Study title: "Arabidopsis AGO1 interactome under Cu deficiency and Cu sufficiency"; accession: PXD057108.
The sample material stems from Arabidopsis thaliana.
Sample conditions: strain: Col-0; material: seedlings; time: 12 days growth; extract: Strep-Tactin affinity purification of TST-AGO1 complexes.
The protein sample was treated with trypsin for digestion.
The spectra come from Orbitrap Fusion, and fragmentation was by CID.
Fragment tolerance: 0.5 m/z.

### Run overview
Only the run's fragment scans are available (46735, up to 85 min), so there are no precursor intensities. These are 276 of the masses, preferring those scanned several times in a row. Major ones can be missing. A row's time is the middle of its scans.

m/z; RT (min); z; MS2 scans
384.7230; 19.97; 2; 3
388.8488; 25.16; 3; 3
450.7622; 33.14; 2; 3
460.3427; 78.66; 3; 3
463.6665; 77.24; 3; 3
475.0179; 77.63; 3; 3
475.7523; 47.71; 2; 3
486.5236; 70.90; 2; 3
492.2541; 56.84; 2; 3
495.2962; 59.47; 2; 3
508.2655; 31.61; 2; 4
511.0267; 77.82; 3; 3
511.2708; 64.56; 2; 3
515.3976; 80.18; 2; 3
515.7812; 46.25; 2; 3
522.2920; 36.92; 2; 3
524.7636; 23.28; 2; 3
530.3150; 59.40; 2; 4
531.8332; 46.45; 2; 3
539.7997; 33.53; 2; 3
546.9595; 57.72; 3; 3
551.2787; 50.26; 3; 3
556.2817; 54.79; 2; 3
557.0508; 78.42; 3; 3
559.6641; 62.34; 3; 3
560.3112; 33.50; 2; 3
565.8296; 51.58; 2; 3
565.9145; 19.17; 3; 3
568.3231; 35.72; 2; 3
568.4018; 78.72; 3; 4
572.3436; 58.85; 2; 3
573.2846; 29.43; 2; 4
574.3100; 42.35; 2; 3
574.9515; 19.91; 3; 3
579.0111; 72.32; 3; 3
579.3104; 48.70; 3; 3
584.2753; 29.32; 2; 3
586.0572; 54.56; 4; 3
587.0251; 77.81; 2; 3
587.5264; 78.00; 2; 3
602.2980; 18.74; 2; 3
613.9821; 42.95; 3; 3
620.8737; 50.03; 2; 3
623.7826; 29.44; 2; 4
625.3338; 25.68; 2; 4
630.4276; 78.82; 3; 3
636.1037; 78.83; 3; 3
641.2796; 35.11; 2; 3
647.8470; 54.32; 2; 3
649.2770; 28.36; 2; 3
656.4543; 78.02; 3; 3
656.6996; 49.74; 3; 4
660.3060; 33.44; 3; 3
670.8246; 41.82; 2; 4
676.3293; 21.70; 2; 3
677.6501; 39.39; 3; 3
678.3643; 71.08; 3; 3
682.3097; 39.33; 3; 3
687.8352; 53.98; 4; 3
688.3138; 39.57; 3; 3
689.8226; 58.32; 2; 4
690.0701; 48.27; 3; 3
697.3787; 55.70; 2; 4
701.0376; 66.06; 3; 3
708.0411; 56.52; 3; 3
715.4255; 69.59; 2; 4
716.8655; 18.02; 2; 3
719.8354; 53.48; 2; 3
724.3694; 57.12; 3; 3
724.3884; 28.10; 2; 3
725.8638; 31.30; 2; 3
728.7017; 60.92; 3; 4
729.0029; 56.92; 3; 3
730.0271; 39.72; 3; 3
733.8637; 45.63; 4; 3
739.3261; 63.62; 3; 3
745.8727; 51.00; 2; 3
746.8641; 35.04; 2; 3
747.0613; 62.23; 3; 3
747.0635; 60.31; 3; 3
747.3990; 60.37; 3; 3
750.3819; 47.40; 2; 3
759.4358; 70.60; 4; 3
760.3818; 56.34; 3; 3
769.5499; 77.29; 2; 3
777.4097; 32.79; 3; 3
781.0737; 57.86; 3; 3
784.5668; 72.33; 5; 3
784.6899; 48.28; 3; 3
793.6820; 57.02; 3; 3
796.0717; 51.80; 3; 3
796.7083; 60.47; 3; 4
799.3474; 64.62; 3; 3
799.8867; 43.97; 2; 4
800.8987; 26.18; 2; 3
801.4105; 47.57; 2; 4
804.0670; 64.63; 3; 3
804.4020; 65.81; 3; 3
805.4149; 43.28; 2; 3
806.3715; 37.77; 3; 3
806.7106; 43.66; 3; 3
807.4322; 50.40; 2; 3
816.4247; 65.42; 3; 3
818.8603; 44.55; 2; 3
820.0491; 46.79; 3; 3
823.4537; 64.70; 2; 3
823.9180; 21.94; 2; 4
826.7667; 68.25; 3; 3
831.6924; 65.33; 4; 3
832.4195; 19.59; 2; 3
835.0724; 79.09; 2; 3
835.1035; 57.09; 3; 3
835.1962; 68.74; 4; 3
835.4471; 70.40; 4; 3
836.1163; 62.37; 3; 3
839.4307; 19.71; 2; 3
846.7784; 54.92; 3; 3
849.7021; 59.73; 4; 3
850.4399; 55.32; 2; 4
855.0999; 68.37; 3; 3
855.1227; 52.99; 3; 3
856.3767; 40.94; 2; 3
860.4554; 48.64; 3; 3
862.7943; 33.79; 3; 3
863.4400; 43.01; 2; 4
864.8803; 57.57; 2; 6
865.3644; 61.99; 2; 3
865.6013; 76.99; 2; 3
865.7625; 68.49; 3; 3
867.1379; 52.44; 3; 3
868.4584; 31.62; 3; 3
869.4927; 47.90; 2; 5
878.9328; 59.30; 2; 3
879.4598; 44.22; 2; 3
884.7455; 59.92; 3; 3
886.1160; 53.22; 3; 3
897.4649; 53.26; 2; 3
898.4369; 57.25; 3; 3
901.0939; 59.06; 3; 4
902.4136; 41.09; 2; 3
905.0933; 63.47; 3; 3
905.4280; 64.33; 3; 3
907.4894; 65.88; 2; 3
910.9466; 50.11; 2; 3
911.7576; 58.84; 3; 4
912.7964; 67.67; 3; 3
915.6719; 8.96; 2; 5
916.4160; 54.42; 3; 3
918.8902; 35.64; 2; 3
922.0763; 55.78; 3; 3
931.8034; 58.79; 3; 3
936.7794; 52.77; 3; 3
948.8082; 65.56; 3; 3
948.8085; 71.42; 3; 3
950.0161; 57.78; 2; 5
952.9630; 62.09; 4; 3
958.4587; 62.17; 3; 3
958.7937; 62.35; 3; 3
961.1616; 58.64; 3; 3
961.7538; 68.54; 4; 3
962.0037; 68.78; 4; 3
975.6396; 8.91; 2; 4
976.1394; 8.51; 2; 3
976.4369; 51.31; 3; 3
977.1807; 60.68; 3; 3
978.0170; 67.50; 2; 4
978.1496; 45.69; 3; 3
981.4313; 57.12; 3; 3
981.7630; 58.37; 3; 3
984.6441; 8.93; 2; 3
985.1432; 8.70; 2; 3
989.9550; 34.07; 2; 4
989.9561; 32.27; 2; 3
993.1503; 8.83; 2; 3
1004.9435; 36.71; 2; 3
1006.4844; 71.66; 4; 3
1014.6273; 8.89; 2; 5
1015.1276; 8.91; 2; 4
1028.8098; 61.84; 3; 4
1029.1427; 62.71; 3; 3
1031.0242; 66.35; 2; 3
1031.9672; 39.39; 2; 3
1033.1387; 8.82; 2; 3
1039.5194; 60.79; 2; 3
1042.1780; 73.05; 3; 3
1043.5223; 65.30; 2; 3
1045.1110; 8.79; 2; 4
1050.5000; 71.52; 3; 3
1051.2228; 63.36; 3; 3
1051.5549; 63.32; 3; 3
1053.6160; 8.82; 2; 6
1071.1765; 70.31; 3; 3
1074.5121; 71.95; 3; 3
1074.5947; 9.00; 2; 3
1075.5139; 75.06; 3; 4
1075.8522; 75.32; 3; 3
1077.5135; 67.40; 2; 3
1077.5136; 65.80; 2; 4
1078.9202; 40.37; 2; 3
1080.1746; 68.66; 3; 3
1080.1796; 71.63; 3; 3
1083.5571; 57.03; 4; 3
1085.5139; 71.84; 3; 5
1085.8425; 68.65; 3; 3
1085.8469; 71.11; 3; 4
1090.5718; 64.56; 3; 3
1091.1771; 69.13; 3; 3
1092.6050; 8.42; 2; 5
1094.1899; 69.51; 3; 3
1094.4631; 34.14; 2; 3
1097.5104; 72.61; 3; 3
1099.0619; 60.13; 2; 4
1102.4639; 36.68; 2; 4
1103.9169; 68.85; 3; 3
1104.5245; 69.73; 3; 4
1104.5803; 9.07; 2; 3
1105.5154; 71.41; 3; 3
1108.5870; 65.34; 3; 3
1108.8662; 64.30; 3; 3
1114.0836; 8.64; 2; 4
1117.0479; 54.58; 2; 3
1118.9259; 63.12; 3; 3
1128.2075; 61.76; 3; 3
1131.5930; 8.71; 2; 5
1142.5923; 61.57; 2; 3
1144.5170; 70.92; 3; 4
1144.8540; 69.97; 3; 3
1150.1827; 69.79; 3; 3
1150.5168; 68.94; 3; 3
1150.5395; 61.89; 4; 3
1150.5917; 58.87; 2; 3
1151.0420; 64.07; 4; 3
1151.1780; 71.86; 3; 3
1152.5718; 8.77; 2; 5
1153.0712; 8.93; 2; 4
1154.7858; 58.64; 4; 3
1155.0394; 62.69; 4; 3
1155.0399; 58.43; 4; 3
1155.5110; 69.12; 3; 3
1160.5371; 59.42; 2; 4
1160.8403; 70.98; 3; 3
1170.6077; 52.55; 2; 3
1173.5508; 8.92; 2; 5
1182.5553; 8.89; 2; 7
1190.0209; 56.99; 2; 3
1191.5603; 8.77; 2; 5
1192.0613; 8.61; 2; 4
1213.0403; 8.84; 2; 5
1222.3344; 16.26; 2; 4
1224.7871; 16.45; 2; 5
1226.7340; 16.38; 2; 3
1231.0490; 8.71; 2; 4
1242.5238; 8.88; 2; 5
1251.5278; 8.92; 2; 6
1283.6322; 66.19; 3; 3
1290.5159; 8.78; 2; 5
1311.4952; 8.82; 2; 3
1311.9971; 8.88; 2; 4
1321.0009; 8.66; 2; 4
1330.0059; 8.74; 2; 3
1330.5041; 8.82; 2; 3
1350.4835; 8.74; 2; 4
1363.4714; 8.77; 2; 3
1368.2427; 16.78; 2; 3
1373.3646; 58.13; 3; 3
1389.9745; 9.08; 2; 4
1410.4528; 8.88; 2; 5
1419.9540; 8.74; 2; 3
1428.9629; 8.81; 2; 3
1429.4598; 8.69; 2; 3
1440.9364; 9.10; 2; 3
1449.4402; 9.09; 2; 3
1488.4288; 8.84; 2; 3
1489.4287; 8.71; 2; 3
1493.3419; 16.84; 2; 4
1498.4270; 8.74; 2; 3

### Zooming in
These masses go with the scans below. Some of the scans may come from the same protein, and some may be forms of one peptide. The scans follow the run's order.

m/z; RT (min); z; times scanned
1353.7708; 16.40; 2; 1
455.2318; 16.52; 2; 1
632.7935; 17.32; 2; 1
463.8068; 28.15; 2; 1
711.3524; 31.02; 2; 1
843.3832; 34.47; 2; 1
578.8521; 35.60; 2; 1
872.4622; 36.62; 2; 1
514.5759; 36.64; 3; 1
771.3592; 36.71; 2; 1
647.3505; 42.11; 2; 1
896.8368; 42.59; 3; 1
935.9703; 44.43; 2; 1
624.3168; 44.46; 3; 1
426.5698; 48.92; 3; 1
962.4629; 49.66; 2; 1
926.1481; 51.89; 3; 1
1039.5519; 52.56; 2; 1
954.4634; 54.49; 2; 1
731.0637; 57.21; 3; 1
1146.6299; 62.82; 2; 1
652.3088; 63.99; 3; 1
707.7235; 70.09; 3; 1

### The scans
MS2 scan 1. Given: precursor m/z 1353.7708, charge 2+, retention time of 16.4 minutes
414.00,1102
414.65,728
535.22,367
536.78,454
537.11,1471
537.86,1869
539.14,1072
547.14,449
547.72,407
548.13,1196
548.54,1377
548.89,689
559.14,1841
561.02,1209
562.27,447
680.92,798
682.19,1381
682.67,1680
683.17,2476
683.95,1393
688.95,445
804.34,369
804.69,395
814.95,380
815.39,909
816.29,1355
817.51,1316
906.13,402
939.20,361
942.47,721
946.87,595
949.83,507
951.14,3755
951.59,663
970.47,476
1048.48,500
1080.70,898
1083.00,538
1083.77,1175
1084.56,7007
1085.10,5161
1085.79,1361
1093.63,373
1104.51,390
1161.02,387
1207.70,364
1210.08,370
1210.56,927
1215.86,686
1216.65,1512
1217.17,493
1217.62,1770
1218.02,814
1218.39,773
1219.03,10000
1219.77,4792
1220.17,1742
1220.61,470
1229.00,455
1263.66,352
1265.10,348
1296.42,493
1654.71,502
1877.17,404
Leading candidate: none found

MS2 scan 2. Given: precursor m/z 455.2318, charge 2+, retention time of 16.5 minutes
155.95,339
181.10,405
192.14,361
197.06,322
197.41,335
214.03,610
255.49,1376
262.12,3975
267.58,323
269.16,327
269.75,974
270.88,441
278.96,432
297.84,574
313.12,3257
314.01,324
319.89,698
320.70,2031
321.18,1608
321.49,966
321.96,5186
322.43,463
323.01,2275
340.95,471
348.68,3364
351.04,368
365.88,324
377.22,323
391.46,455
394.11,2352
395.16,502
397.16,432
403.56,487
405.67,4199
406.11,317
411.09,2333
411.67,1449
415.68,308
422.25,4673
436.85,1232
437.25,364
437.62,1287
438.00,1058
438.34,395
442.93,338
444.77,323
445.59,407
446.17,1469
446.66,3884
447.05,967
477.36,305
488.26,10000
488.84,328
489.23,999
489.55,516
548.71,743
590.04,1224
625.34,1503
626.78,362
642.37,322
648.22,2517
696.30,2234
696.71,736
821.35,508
Leading candidate: VNAHPESR
Est. probability: 99%
Source protein: Acetolactate synthase small subunit 1, chloroplastic (AHASS1, Q93YZ7)
Peak assignments:
mz,ion
197.06,b2-NH3
214.03,b2
262.12,y2
313.12,y5++
348.68,y6++
405.67,y7++
422.25,b4
446.17,p-H2O++
488.26,y4
625.34,y5
648.22,b6
696.30,y6

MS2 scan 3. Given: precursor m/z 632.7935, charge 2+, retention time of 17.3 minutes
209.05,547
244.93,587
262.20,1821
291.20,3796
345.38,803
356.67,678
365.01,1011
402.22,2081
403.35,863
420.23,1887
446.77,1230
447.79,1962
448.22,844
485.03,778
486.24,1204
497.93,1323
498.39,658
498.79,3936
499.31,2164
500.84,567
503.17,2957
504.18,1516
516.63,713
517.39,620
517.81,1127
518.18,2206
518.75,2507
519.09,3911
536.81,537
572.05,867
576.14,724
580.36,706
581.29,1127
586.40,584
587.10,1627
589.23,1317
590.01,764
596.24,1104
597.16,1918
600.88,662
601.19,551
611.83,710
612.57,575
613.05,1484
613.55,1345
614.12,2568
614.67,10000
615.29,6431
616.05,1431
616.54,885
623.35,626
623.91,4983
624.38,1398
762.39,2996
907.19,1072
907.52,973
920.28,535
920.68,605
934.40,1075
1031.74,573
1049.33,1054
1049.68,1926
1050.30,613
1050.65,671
Leading candidate: SKDGDSNTDVAR
Est. probability: 99%
Source protein: RNA-binding motif protein 25 (RBM25, Q8VY15)
Peak assignments:
mz,ion
345.38,y3
485.03,b5-H2O
486.24,b5-NH3
503.17,b5
589.23,y11++
623.91,p-H2O++
762.39,y7
920.28,b9
934.40,y9
1049.68,y10

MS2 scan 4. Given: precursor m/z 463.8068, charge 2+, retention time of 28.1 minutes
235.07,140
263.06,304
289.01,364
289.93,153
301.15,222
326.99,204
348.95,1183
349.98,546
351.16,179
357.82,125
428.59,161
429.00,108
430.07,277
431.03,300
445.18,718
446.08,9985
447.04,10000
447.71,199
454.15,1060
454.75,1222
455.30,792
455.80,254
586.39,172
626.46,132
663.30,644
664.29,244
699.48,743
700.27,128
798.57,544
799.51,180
Leading candidate: KVIITAPGK
Est. probability: 45%
Could also be: KVLITAPGK (45%)
The sequence fits with Ile and with Leu.
Source protein: Glyceraldehyde-3-phosphate dehydrogenase GAPA1, chloroplastic (GAPA1, P25856) (or a close relative)
Peak assignments for the first candidate:
mz,ion
301.15,y3
454.75,p-H2O++
626.46,b6
699.48,y7
798.57,y8
799.51,y8 13C

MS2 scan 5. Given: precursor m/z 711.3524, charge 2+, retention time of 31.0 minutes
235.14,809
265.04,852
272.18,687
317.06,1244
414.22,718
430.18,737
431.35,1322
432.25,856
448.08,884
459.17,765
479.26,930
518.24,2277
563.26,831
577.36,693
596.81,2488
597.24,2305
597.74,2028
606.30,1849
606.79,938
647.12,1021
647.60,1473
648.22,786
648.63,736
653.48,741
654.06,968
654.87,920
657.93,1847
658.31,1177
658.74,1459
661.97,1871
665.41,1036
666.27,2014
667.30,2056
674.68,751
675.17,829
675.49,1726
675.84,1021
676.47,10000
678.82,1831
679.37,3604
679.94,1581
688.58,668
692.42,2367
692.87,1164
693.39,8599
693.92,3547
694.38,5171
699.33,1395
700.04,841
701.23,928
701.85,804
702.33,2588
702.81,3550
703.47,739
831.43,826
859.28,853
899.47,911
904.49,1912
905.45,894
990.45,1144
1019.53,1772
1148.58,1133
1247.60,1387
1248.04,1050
Leading candidate: VFRDNQVMQER
Est. probability: 99%
Source protein: Putative elongation factor TypA-like SVR3, chloroplastic (SVR3, F4K410)
Peak assignments:
mz,ion
414.22,y3-H2O
430.18,b7++
518.24,b4
563.26,y4
661.97,y10++
702.81,p-H2O++
859.28,b7
904.49,y7
905.45,y7 13C
990.45,b8
1019.53,y8
1247.60,b10

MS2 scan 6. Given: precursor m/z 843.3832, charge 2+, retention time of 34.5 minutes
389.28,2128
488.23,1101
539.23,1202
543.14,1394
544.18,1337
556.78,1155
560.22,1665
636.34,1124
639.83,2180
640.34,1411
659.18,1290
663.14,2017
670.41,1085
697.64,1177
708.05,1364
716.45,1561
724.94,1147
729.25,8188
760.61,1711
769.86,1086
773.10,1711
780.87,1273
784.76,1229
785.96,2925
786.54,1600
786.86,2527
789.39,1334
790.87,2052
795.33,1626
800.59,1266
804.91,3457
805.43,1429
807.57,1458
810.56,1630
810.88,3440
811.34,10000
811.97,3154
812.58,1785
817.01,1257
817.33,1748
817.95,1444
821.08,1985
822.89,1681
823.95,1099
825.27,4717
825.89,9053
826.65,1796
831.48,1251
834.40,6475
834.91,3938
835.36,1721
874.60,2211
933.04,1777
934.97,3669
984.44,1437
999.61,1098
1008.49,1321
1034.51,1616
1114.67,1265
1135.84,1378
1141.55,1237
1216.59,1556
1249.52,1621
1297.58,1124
Leading candidate: YGSENTC[Carbamidomethyl]TNGNVLTR
Est. probability: 99%
Source protein: SH3 domain-containing protein 2 (SH3P2, Q8VWF1)
Peak assignments:
mz,ion
389.28,y3
488.23,y4
795.33,b7-NH3
834.40,p-H2O++
874.60,y8
1034.51,y9
1249.52,y11
1297.58,b12

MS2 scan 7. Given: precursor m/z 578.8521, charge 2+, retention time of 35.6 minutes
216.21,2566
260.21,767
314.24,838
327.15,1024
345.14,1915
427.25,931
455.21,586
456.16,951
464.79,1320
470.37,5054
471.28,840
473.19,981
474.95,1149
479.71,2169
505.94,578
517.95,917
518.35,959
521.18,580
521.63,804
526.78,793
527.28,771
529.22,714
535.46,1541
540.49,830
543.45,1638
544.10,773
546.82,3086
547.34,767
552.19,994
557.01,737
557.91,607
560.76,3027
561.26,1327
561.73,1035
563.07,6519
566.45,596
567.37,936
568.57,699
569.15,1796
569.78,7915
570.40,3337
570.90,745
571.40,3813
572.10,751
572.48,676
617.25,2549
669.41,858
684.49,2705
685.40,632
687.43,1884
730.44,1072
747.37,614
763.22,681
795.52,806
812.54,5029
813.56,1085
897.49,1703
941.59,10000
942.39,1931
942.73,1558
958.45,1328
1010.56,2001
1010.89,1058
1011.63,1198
Leading candidate: QLIDTIPKTK
Est. probability: 75%
Could also be: QLIDTIKPTK (10%)
Two adjacent residues could be the other way round.
Source protein: RNA-binding motif protein 25 (RBM25, Q8VY15), if the peptide is right
Peak assignments for the first candidate:
mz,ion
470.37,b4
471.28,b4 13C
569.78,p-H2O++
571.40,b5
684.49,b6
685.40,b6 13C
687.43,y6
1010.56,b9

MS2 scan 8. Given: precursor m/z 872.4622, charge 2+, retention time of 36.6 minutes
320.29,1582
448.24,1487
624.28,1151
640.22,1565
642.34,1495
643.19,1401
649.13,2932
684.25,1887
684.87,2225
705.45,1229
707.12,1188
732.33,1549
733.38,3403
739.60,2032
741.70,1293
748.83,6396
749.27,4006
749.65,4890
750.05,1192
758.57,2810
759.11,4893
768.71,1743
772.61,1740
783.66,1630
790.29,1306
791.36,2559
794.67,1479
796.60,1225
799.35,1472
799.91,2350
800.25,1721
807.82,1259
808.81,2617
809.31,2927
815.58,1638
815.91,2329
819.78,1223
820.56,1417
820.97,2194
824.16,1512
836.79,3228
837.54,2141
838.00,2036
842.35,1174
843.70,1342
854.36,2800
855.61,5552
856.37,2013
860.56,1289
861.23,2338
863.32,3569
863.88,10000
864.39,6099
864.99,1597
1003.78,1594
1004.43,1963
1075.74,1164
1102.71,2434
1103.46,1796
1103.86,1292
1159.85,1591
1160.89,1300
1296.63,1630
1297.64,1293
Leading candidate: RGYNIQSLAVGHAETK
Est. probability: 99%
Source protein: Acetolactate synthase small subunit 1, chloroplastic (AHASS1, Q93YZ7)
Peak assignments:
mz,ion
448.24,y4
624.28,y6-H2O
642.34,y6
732.33,b6
748.83,b14++
791.36,a7
794.67,y15++
863.88,p-H2O++
864.39,p-NH3++
1102.71,b10
1296.63,b12
1297.64,b12 13C

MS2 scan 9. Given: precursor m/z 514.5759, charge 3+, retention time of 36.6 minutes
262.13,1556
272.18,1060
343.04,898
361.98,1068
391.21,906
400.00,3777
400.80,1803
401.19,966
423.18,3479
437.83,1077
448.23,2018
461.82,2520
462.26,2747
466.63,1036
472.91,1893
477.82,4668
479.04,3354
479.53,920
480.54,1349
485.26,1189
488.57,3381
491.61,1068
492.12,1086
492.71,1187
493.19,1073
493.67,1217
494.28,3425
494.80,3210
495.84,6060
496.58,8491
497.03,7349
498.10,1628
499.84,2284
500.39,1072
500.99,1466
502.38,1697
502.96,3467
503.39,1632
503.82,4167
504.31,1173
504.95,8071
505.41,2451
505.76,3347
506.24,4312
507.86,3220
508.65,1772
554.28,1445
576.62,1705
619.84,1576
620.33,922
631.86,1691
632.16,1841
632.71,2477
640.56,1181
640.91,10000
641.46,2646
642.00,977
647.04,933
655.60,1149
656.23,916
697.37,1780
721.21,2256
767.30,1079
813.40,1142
Leading candidate: TC[Carbamidomethyl]QEQKFNDMLK
Est. probability: 99%
Source protein: 1-aminocyclopropane-1-carboxylate oxidase 2 (ACO2, Q41931)
Peak assignments:
mz,ion
262.13,b2
391.21,y3
448.23,y7++
461.82,b7++
506.24,y4
620.33,y5
640.91,y10++
767.30,y6

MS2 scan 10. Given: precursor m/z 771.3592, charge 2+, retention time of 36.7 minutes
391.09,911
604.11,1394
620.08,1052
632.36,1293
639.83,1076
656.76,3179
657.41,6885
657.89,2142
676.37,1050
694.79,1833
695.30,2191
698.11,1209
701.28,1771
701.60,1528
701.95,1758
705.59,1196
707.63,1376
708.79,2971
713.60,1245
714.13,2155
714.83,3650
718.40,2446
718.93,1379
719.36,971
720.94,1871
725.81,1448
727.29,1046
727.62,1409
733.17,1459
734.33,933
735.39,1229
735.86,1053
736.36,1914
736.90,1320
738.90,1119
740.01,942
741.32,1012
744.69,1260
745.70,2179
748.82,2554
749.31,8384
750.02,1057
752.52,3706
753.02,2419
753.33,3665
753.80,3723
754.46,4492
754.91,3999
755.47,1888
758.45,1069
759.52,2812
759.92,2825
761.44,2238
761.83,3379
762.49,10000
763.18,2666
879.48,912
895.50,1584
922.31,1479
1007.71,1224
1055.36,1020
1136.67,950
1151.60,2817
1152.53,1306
Leading candidate: TC[Carbamidomethyl]QEQKFNDMLK
Est. probability: 98%
Source protein: 1-aminocyclopropane-1-carboxylate oxidase 2 (ACO2, Q41931)
Peak assignments:
mz,ion
391.09,y3
720.94,y11++
762.49,p-H2O++
895.50,y7
922.31,b7
1151.60,b9

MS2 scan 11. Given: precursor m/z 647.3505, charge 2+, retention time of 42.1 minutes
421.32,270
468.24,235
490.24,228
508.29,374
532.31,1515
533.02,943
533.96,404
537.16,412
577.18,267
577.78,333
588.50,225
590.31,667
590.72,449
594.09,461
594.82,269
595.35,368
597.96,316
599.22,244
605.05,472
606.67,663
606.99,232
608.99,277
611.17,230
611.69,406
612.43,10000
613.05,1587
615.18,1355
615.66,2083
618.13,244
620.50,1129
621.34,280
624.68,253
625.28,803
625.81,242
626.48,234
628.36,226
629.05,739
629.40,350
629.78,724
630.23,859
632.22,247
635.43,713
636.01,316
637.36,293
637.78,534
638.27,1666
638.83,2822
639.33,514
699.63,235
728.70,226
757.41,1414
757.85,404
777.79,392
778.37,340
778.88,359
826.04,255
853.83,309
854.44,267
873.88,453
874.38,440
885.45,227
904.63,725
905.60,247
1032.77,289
Leading candidate: NM[Oxidation]KFPVVDLSK
Est. probability: 90%
Source protein: 1-aminocyclopropane-1-carboxylate oxidase 2 (ACO2, Q41931)
Peak assignments:
mz,ion
537.16,b4
638.27,p-H2O++
757.41,y7
904.63,y8
905.60,y8 13C

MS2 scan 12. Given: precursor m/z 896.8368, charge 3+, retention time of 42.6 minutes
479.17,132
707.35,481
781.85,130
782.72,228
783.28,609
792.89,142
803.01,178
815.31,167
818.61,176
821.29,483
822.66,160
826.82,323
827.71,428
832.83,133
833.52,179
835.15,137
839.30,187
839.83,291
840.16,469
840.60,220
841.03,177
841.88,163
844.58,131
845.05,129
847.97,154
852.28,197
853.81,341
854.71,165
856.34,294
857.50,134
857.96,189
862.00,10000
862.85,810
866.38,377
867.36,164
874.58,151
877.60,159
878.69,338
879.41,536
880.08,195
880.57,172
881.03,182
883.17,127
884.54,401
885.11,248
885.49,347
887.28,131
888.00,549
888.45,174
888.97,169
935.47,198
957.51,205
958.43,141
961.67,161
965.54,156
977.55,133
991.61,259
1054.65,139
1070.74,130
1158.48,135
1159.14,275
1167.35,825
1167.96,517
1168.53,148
Leading candidate: VAGKPKPTSVPVASGNQLHIGNYVVR
Est. probability: 90%
Source protein: Aspartyl protease AED3 (AED3, O04496)
Peak assignments:
mz,ion
707.35,y6
821.29,y23+++
862.00,y16++
957.51,y8
958.43,y8 13C
991.61,b20++
1167.35,y22++

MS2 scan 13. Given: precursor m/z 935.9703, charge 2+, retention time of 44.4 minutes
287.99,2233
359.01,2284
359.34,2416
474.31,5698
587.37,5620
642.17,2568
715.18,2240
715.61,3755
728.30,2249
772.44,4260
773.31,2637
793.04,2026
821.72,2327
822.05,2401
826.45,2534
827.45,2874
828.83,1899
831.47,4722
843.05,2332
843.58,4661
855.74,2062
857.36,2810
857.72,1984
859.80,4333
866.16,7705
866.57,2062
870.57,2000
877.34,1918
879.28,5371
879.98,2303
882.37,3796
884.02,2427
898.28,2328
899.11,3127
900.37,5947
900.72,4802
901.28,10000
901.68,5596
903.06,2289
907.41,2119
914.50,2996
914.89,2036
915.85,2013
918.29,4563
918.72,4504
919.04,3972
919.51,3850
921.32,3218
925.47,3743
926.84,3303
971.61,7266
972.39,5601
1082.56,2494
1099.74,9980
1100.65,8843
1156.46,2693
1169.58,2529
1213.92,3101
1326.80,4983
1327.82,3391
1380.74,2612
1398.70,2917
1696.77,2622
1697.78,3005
Leading candidate: SAEEQNLQQQQLDALR
Est. probability: 99%
Source protein: RNA-binding motif protein 25 (RBM25, Q8VY15)
Peak assignments:
mz,ion
287.99,b3 or y2
359.34,y3
474.31,y4
587.37,y5
642.17,b6-NH3
715.61,y6
728.30,y12++
772.44,b7
773.31,b7 13C
826.45,y7-NH3
843.58,y7
857.36,y14++
900.37,b8
926.84,p-H2O++
971.61,y8
1082.56,y9-NH3
1099.74,y9
1100.65,y9 13C
1156.46,b10
1326.80,y11
1327.82,y11 13C
1380.74,b12-NH3
1696.77,b15
1697.78,b15 13C

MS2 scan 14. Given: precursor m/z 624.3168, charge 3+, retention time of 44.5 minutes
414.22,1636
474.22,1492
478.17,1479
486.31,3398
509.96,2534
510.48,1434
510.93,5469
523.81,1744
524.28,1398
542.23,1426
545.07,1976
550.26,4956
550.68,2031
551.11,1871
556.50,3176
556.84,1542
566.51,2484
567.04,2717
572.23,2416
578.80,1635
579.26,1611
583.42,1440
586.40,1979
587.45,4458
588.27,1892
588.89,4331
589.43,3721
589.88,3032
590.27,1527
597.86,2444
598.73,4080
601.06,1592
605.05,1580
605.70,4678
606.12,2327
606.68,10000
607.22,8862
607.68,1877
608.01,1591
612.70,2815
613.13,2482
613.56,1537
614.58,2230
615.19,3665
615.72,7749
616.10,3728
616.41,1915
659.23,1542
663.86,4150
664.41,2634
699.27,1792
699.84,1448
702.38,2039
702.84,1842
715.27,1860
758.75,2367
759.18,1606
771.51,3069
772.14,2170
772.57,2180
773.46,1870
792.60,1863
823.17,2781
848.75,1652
The same neutral mass as scan 13, in a different charge state and at about the same time. Shared peaks include that scan's y4, y5 and y6.
Leading candidate: SAEEQNLQQQQLDALR
Est. probability: 98%
Source protein: RNA-binding motif protein 25 (RBM25, Q8VY15)
Peak assignments:
mz,ion
474.22,y4
486.31,y8++
550.26,y9++
578.80,b10++
587.45,y5
588.27,y5 13C
606.68,y10++
659.23,b6
663.86,y11++
715.27,y6
792.60,y13++ or b14++

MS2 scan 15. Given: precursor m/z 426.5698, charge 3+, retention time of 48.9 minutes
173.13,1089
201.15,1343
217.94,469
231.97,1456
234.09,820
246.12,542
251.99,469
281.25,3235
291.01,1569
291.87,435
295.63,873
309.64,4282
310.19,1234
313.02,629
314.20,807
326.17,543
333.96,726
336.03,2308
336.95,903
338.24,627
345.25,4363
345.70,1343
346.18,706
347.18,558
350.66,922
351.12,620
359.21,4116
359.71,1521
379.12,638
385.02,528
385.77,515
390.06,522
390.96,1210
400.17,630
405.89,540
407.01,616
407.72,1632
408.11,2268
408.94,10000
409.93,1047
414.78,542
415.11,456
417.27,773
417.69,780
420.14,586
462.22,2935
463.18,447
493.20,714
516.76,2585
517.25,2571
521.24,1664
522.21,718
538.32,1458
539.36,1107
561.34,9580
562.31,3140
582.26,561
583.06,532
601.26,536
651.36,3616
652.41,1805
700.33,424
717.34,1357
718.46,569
Leading candidate: NMKFPVVDLSK
Est. probability: 99%
Source protein: 1-aminocyclopropane-1-carboxylate oxidase 2 (ACO2, Q41931)
Peak assignments:
mz,ion
234.09,y2
246.12,b2
281.25,y5++
309.64,b5++
345.25,y9+++
359.21,b6++
408.94,b7++
462.22,y4
463.18,y4 13C
516.76,y9++
521.24,b4
522.21,b4 13C
561.34,y5
562.31,y5 13C
717.34,b6
718.46,b6 13C

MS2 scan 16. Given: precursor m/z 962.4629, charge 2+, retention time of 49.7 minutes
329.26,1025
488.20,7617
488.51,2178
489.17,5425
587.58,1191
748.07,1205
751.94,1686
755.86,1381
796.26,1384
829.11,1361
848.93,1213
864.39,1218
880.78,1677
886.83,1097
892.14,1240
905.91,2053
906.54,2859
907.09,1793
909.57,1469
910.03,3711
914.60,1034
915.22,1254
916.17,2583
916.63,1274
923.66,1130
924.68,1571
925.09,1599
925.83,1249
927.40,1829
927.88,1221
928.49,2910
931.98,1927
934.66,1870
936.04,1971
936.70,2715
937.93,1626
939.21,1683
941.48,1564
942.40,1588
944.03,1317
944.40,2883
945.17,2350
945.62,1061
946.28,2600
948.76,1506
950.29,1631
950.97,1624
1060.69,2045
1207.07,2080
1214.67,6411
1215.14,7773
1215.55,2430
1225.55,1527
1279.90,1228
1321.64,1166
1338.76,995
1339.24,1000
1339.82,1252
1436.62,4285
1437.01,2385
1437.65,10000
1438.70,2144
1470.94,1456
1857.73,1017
Leading candidate: VNLGSEVYM[Oxidation]QAEVPDTR
Est. probability: 90%
Source protein: hypothetical protein (AT9943_LOCUS2237, A0A7G2DZJ6)
Peak assignments:
mz,ion
488.20,y4
587.58,y5
1225.55,y10
1436.62,b13

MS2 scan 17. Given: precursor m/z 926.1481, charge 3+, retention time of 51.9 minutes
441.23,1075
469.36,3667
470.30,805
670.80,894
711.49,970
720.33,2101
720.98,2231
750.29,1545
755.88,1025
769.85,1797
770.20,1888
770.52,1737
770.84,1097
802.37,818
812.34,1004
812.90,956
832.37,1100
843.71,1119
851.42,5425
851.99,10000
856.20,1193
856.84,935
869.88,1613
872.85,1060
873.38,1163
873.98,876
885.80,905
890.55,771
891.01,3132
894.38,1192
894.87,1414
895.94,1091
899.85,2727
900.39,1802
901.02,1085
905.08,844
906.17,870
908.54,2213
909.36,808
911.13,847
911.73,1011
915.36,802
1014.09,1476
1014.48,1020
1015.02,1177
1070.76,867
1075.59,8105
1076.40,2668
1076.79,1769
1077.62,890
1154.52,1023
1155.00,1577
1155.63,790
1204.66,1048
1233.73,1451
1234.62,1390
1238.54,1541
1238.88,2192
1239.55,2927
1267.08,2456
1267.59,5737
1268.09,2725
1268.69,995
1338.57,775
Leading candidate: KGAIVPQKETSAGGDVYPVEPFFDPK
Est. probability: 90%
Source protein: Acetolactate synthase small subunit 1, chloroplastic (AHASS1, Q93YZ7)
Peak assignments:
mz,ion
469.36,b5
470.30,b5 13C
720.33,b15++
750.29,y6
770.20,b16++ or y21+++
851.42,b17++
891.01,b18-H2O++
900.39,b18++
1014.09,b20++
1075.59,y9
1076.40,y9 13C
1155.00,y21++
1238.54,y10
1267.08,b24++

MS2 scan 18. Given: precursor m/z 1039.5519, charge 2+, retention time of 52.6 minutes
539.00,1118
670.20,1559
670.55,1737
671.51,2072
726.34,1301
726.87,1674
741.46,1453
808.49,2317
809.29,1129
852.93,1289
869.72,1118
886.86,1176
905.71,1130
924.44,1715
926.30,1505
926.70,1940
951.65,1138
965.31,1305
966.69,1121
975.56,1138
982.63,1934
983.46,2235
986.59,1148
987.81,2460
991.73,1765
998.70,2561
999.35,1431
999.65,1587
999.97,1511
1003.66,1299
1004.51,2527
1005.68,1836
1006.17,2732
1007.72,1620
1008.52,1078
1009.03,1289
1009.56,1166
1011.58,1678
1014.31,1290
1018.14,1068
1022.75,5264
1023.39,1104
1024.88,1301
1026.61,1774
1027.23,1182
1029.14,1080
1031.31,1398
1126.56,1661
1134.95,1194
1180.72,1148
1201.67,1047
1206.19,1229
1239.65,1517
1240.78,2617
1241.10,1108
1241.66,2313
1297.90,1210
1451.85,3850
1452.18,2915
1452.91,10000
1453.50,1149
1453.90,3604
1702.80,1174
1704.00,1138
Leading candidate: FSAASYPDLKEQAPVSVLR
Est. probability: 90%
Source protein: Acetolactate synthase small subunit 1, chloroplastic (AHASS1, Q93YZ7)
Peak assignments:
mz,ion
670.55,y6
741.46,y7
869.72,y8
998.70,y9
1239.65,y11
1451.85,y13

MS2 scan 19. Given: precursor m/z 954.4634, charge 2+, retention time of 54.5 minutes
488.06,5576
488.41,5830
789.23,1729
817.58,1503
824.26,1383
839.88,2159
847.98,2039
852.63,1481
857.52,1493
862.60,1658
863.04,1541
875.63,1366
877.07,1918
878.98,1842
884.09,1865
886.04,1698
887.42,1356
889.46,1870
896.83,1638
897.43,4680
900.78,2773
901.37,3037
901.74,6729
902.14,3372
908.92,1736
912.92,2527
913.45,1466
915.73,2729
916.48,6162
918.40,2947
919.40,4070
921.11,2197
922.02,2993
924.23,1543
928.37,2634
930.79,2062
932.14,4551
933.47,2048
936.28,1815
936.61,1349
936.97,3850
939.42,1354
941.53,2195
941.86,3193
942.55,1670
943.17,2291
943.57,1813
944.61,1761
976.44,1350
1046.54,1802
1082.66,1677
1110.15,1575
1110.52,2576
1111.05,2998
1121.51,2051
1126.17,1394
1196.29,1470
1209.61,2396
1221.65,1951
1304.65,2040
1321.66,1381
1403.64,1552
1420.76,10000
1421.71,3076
Compared with scan 16, the neutral mass is about 16.00 Da lighter. The peaks in common include that scan's y4. Moved by the same mass: scan 16's b13 to 1420.76, y10 to 1209.61.
Leading candidate: VNLGSEVYMQAEVPDTR
Est. probability: 90%
Source protein: hypothetical protein (AT9943_LOCUS2237, A0A7G2DZJ6)
Peak assignments:
mz,ion
488.41,y4
847.98,y15++
862.60,b8
976.44,b9-NH3
1046.54,y9
1121.51,b10
1209.61,y10
1304.65,b12-NH3
1321.66,b12
1403.64,b13-NH3
1420.76,b13
1421.71,b13 13C

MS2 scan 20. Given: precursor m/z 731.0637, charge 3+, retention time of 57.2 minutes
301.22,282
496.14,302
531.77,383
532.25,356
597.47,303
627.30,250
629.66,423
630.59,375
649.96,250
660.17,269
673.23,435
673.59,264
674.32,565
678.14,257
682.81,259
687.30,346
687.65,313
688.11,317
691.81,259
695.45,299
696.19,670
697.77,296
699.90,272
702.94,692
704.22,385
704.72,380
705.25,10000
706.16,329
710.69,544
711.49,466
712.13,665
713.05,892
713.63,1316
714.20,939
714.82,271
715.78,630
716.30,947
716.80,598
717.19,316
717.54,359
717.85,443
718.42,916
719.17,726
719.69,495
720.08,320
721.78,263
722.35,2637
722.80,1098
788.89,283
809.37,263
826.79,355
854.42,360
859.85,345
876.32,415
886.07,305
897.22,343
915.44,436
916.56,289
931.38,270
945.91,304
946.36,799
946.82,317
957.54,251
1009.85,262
Leading candidate: ARVVDIAEHALTIEVTGDPGK
Est. probability: 85%
Source protein: Acetolactate synthase small subunit 1, chloroplastic (AHASS1, Q93YZ7)
Peak assignments:
mz,ion
301.22,y3
854.42,b8
915.44,y9
916.56,y9 13C

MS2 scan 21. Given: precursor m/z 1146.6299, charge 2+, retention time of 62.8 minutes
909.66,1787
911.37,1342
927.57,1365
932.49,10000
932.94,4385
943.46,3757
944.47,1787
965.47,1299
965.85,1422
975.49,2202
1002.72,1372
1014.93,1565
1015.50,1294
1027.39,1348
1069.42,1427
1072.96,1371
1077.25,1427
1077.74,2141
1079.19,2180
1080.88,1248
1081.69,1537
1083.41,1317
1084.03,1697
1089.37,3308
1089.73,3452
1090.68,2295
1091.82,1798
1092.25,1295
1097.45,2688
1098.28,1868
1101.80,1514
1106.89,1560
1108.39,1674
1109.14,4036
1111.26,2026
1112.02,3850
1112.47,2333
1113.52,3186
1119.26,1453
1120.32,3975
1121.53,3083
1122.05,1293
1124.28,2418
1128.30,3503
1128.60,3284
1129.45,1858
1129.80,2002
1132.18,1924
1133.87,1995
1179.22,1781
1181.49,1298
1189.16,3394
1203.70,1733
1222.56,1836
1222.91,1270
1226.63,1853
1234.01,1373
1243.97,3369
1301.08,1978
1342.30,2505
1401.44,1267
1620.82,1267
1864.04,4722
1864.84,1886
Leading candidate: TLTIPITNVIHPEYEEVVPK
Est. probability: 90%
Source protein: hypothetical protein (At4g28480, A0A178V4Q1)
Peak assignments:
mz,ion
932.49,y16++
975.49,y8-NH3 or b17++
1089.73,y9
1090.68,y9 13C
1203.70,b11
1226.63,y10
1864.04,y16

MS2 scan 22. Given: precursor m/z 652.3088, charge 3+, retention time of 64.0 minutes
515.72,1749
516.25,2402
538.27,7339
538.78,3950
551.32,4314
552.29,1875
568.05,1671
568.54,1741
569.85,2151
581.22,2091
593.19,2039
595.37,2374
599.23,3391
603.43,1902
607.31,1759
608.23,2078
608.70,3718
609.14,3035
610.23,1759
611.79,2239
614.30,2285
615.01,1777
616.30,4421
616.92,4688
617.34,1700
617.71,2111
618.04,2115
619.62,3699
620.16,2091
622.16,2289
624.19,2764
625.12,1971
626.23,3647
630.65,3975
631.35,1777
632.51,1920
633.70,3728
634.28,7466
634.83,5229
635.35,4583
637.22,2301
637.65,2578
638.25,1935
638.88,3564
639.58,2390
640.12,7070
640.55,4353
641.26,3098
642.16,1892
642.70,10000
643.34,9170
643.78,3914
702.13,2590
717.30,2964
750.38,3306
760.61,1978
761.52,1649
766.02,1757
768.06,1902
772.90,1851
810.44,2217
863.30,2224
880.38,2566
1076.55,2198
Leading candidate: ETSAGGDVYPVEPFFDPK
Est. probability: 90%
Source protein: Acetolactate synthase small subunit 1, chloroplastic (AHASS1, Q93YZ7)
Peak assignments:
mz,ion
538.27,y9++
603.43,b12++
619.62,y10++
717.30,b8
750.38,y6
880.38,b9
1076.55,b11

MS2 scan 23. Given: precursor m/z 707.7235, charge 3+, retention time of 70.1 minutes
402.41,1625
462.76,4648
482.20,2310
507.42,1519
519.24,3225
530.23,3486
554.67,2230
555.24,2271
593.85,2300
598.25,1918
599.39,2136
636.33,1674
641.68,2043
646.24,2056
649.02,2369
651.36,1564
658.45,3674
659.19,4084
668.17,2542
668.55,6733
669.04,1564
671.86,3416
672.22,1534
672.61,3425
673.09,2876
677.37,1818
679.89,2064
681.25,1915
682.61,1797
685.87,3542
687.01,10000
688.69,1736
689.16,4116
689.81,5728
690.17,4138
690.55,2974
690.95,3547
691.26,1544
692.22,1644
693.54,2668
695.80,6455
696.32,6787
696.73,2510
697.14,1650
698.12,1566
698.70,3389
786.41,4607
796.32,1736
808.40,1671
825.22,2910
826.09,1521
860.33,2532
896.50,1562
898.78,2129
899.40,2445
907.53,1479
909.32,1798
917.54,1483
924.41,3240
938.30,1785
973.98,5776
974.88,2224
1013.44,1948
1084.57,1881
Leading candidate: QNANAVLNVIANLQQQNLR
Est. probability: 99%
Source protein: Aspartyl protease AED3 (AED3, O04496)
Peak assignments:
mz,ion
462.76,b9++
507.42,y8++
519.24,b10++
530.23,y4
555.24,b11++
598.25,b6
599.39,y10++
649.02,y11++
658.45,y5
668.55,b13++
786.41,y6
796.32,b15++
860.33,b16++
899.40,y7
917.54,b17++
924.41,b9
973.98,b18++
1013.44,y8
1084.57,y9

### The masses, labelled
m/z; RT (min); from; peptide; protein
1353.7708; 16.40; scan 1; unknown; -
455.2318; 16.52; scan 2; VNAHPESR; AHASS1
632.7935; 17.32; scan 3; SKDGDSNTDVAR; RBM25
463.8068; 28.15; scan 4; KVIITAPGK (I or L uncertain); GAPA1 (or a close relative)
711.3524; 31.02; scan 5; VFRDNQVMQER; SVR3
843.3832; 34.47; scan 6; YGSENTC[Carbamidomethyl]TNGNVLTR; SH3P2
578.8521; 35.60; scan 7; QLIDTIPKTK (uncertain); RBM25, if the peptide is right
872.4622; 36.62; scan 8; RGYNIQSLAVGHAETK; AHASS1
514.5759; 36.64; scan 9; TC[Carbamidomethyl]QEQKFNDMLK; ACO2
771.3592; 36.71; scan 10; TC[Carbamidomethyl]QEQKFNDMLK; ACO2
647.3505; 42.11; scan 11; NM[Oxidation]KFPVVDLSK; ACO2
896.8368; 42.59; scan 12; VAGKPKPTSVPVASGNQLHIGNYVVR; AED3
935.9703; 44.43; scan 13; SAEEQNLQQQQLDALR; RBM25
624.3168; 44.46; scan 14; SAEEQNLQQQQLDALR; RBM25
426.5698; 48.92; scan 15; NMKFPVVDLSK; ACO2
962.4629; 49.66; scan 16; VNLGSEVYM[Oxidation]QAEVPDTR; hypothetical protein (A0A7G2DZJ6)
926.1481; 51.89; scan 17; KGAIVPQKETSAGGDVYPVEPFFDPK; AHASS1
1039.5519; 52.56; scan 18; FSAASYPDLKEQAPVSVLR; AHASS1
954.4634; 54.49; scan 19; VNLGSEVYMQAEVPDTR; hypothetical protein (A0A7G2DZJ6)
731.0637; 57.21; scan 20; ARVVDIAEHALTIEVTGDPGK; AHASS1
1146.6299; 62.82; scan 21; TLTIPITNVIHPEYEEVVPK; hypothetical protein (A0A178V4Q1)
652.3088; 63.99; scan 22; ETSAGGDVYPVEPFFDPK; AHASS1
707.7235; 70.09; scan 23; QNANAVLNVIANLQQQNLR; AED3

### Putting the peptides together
- Scans 2, 8, 17, 18, 20 and 22: 6 peptides of Acetolactate synthase small subunit 1, chloroplastic (AHASS1, Q93YZ7). These scans cover residues 173-180, 192-212, 250-268, 272-297 and 343-358 of its 491 residues.
- Scans 3, 13 and 14: 2 peptides of RNA-binding motif protein 25 (RBM25, Q8VY15). These scans cover residues 395-406 and 566-581 of its 899 residues. Scan 7 may belong here too.
- Scans 9, 10, 11 and 15: 2 peptides of 1-aminocyclopropane-1-carboxylate oxidase 2 (ACO2, Q41931). These scans cover residues 4-14 and 62-73 of its 320 residues.
- Scans 12 and 23: 2 peptides of Aspartyl protease AED3 (AED3, O04496). These scans cover residues 82-107 and 413-431 of its 449 residues.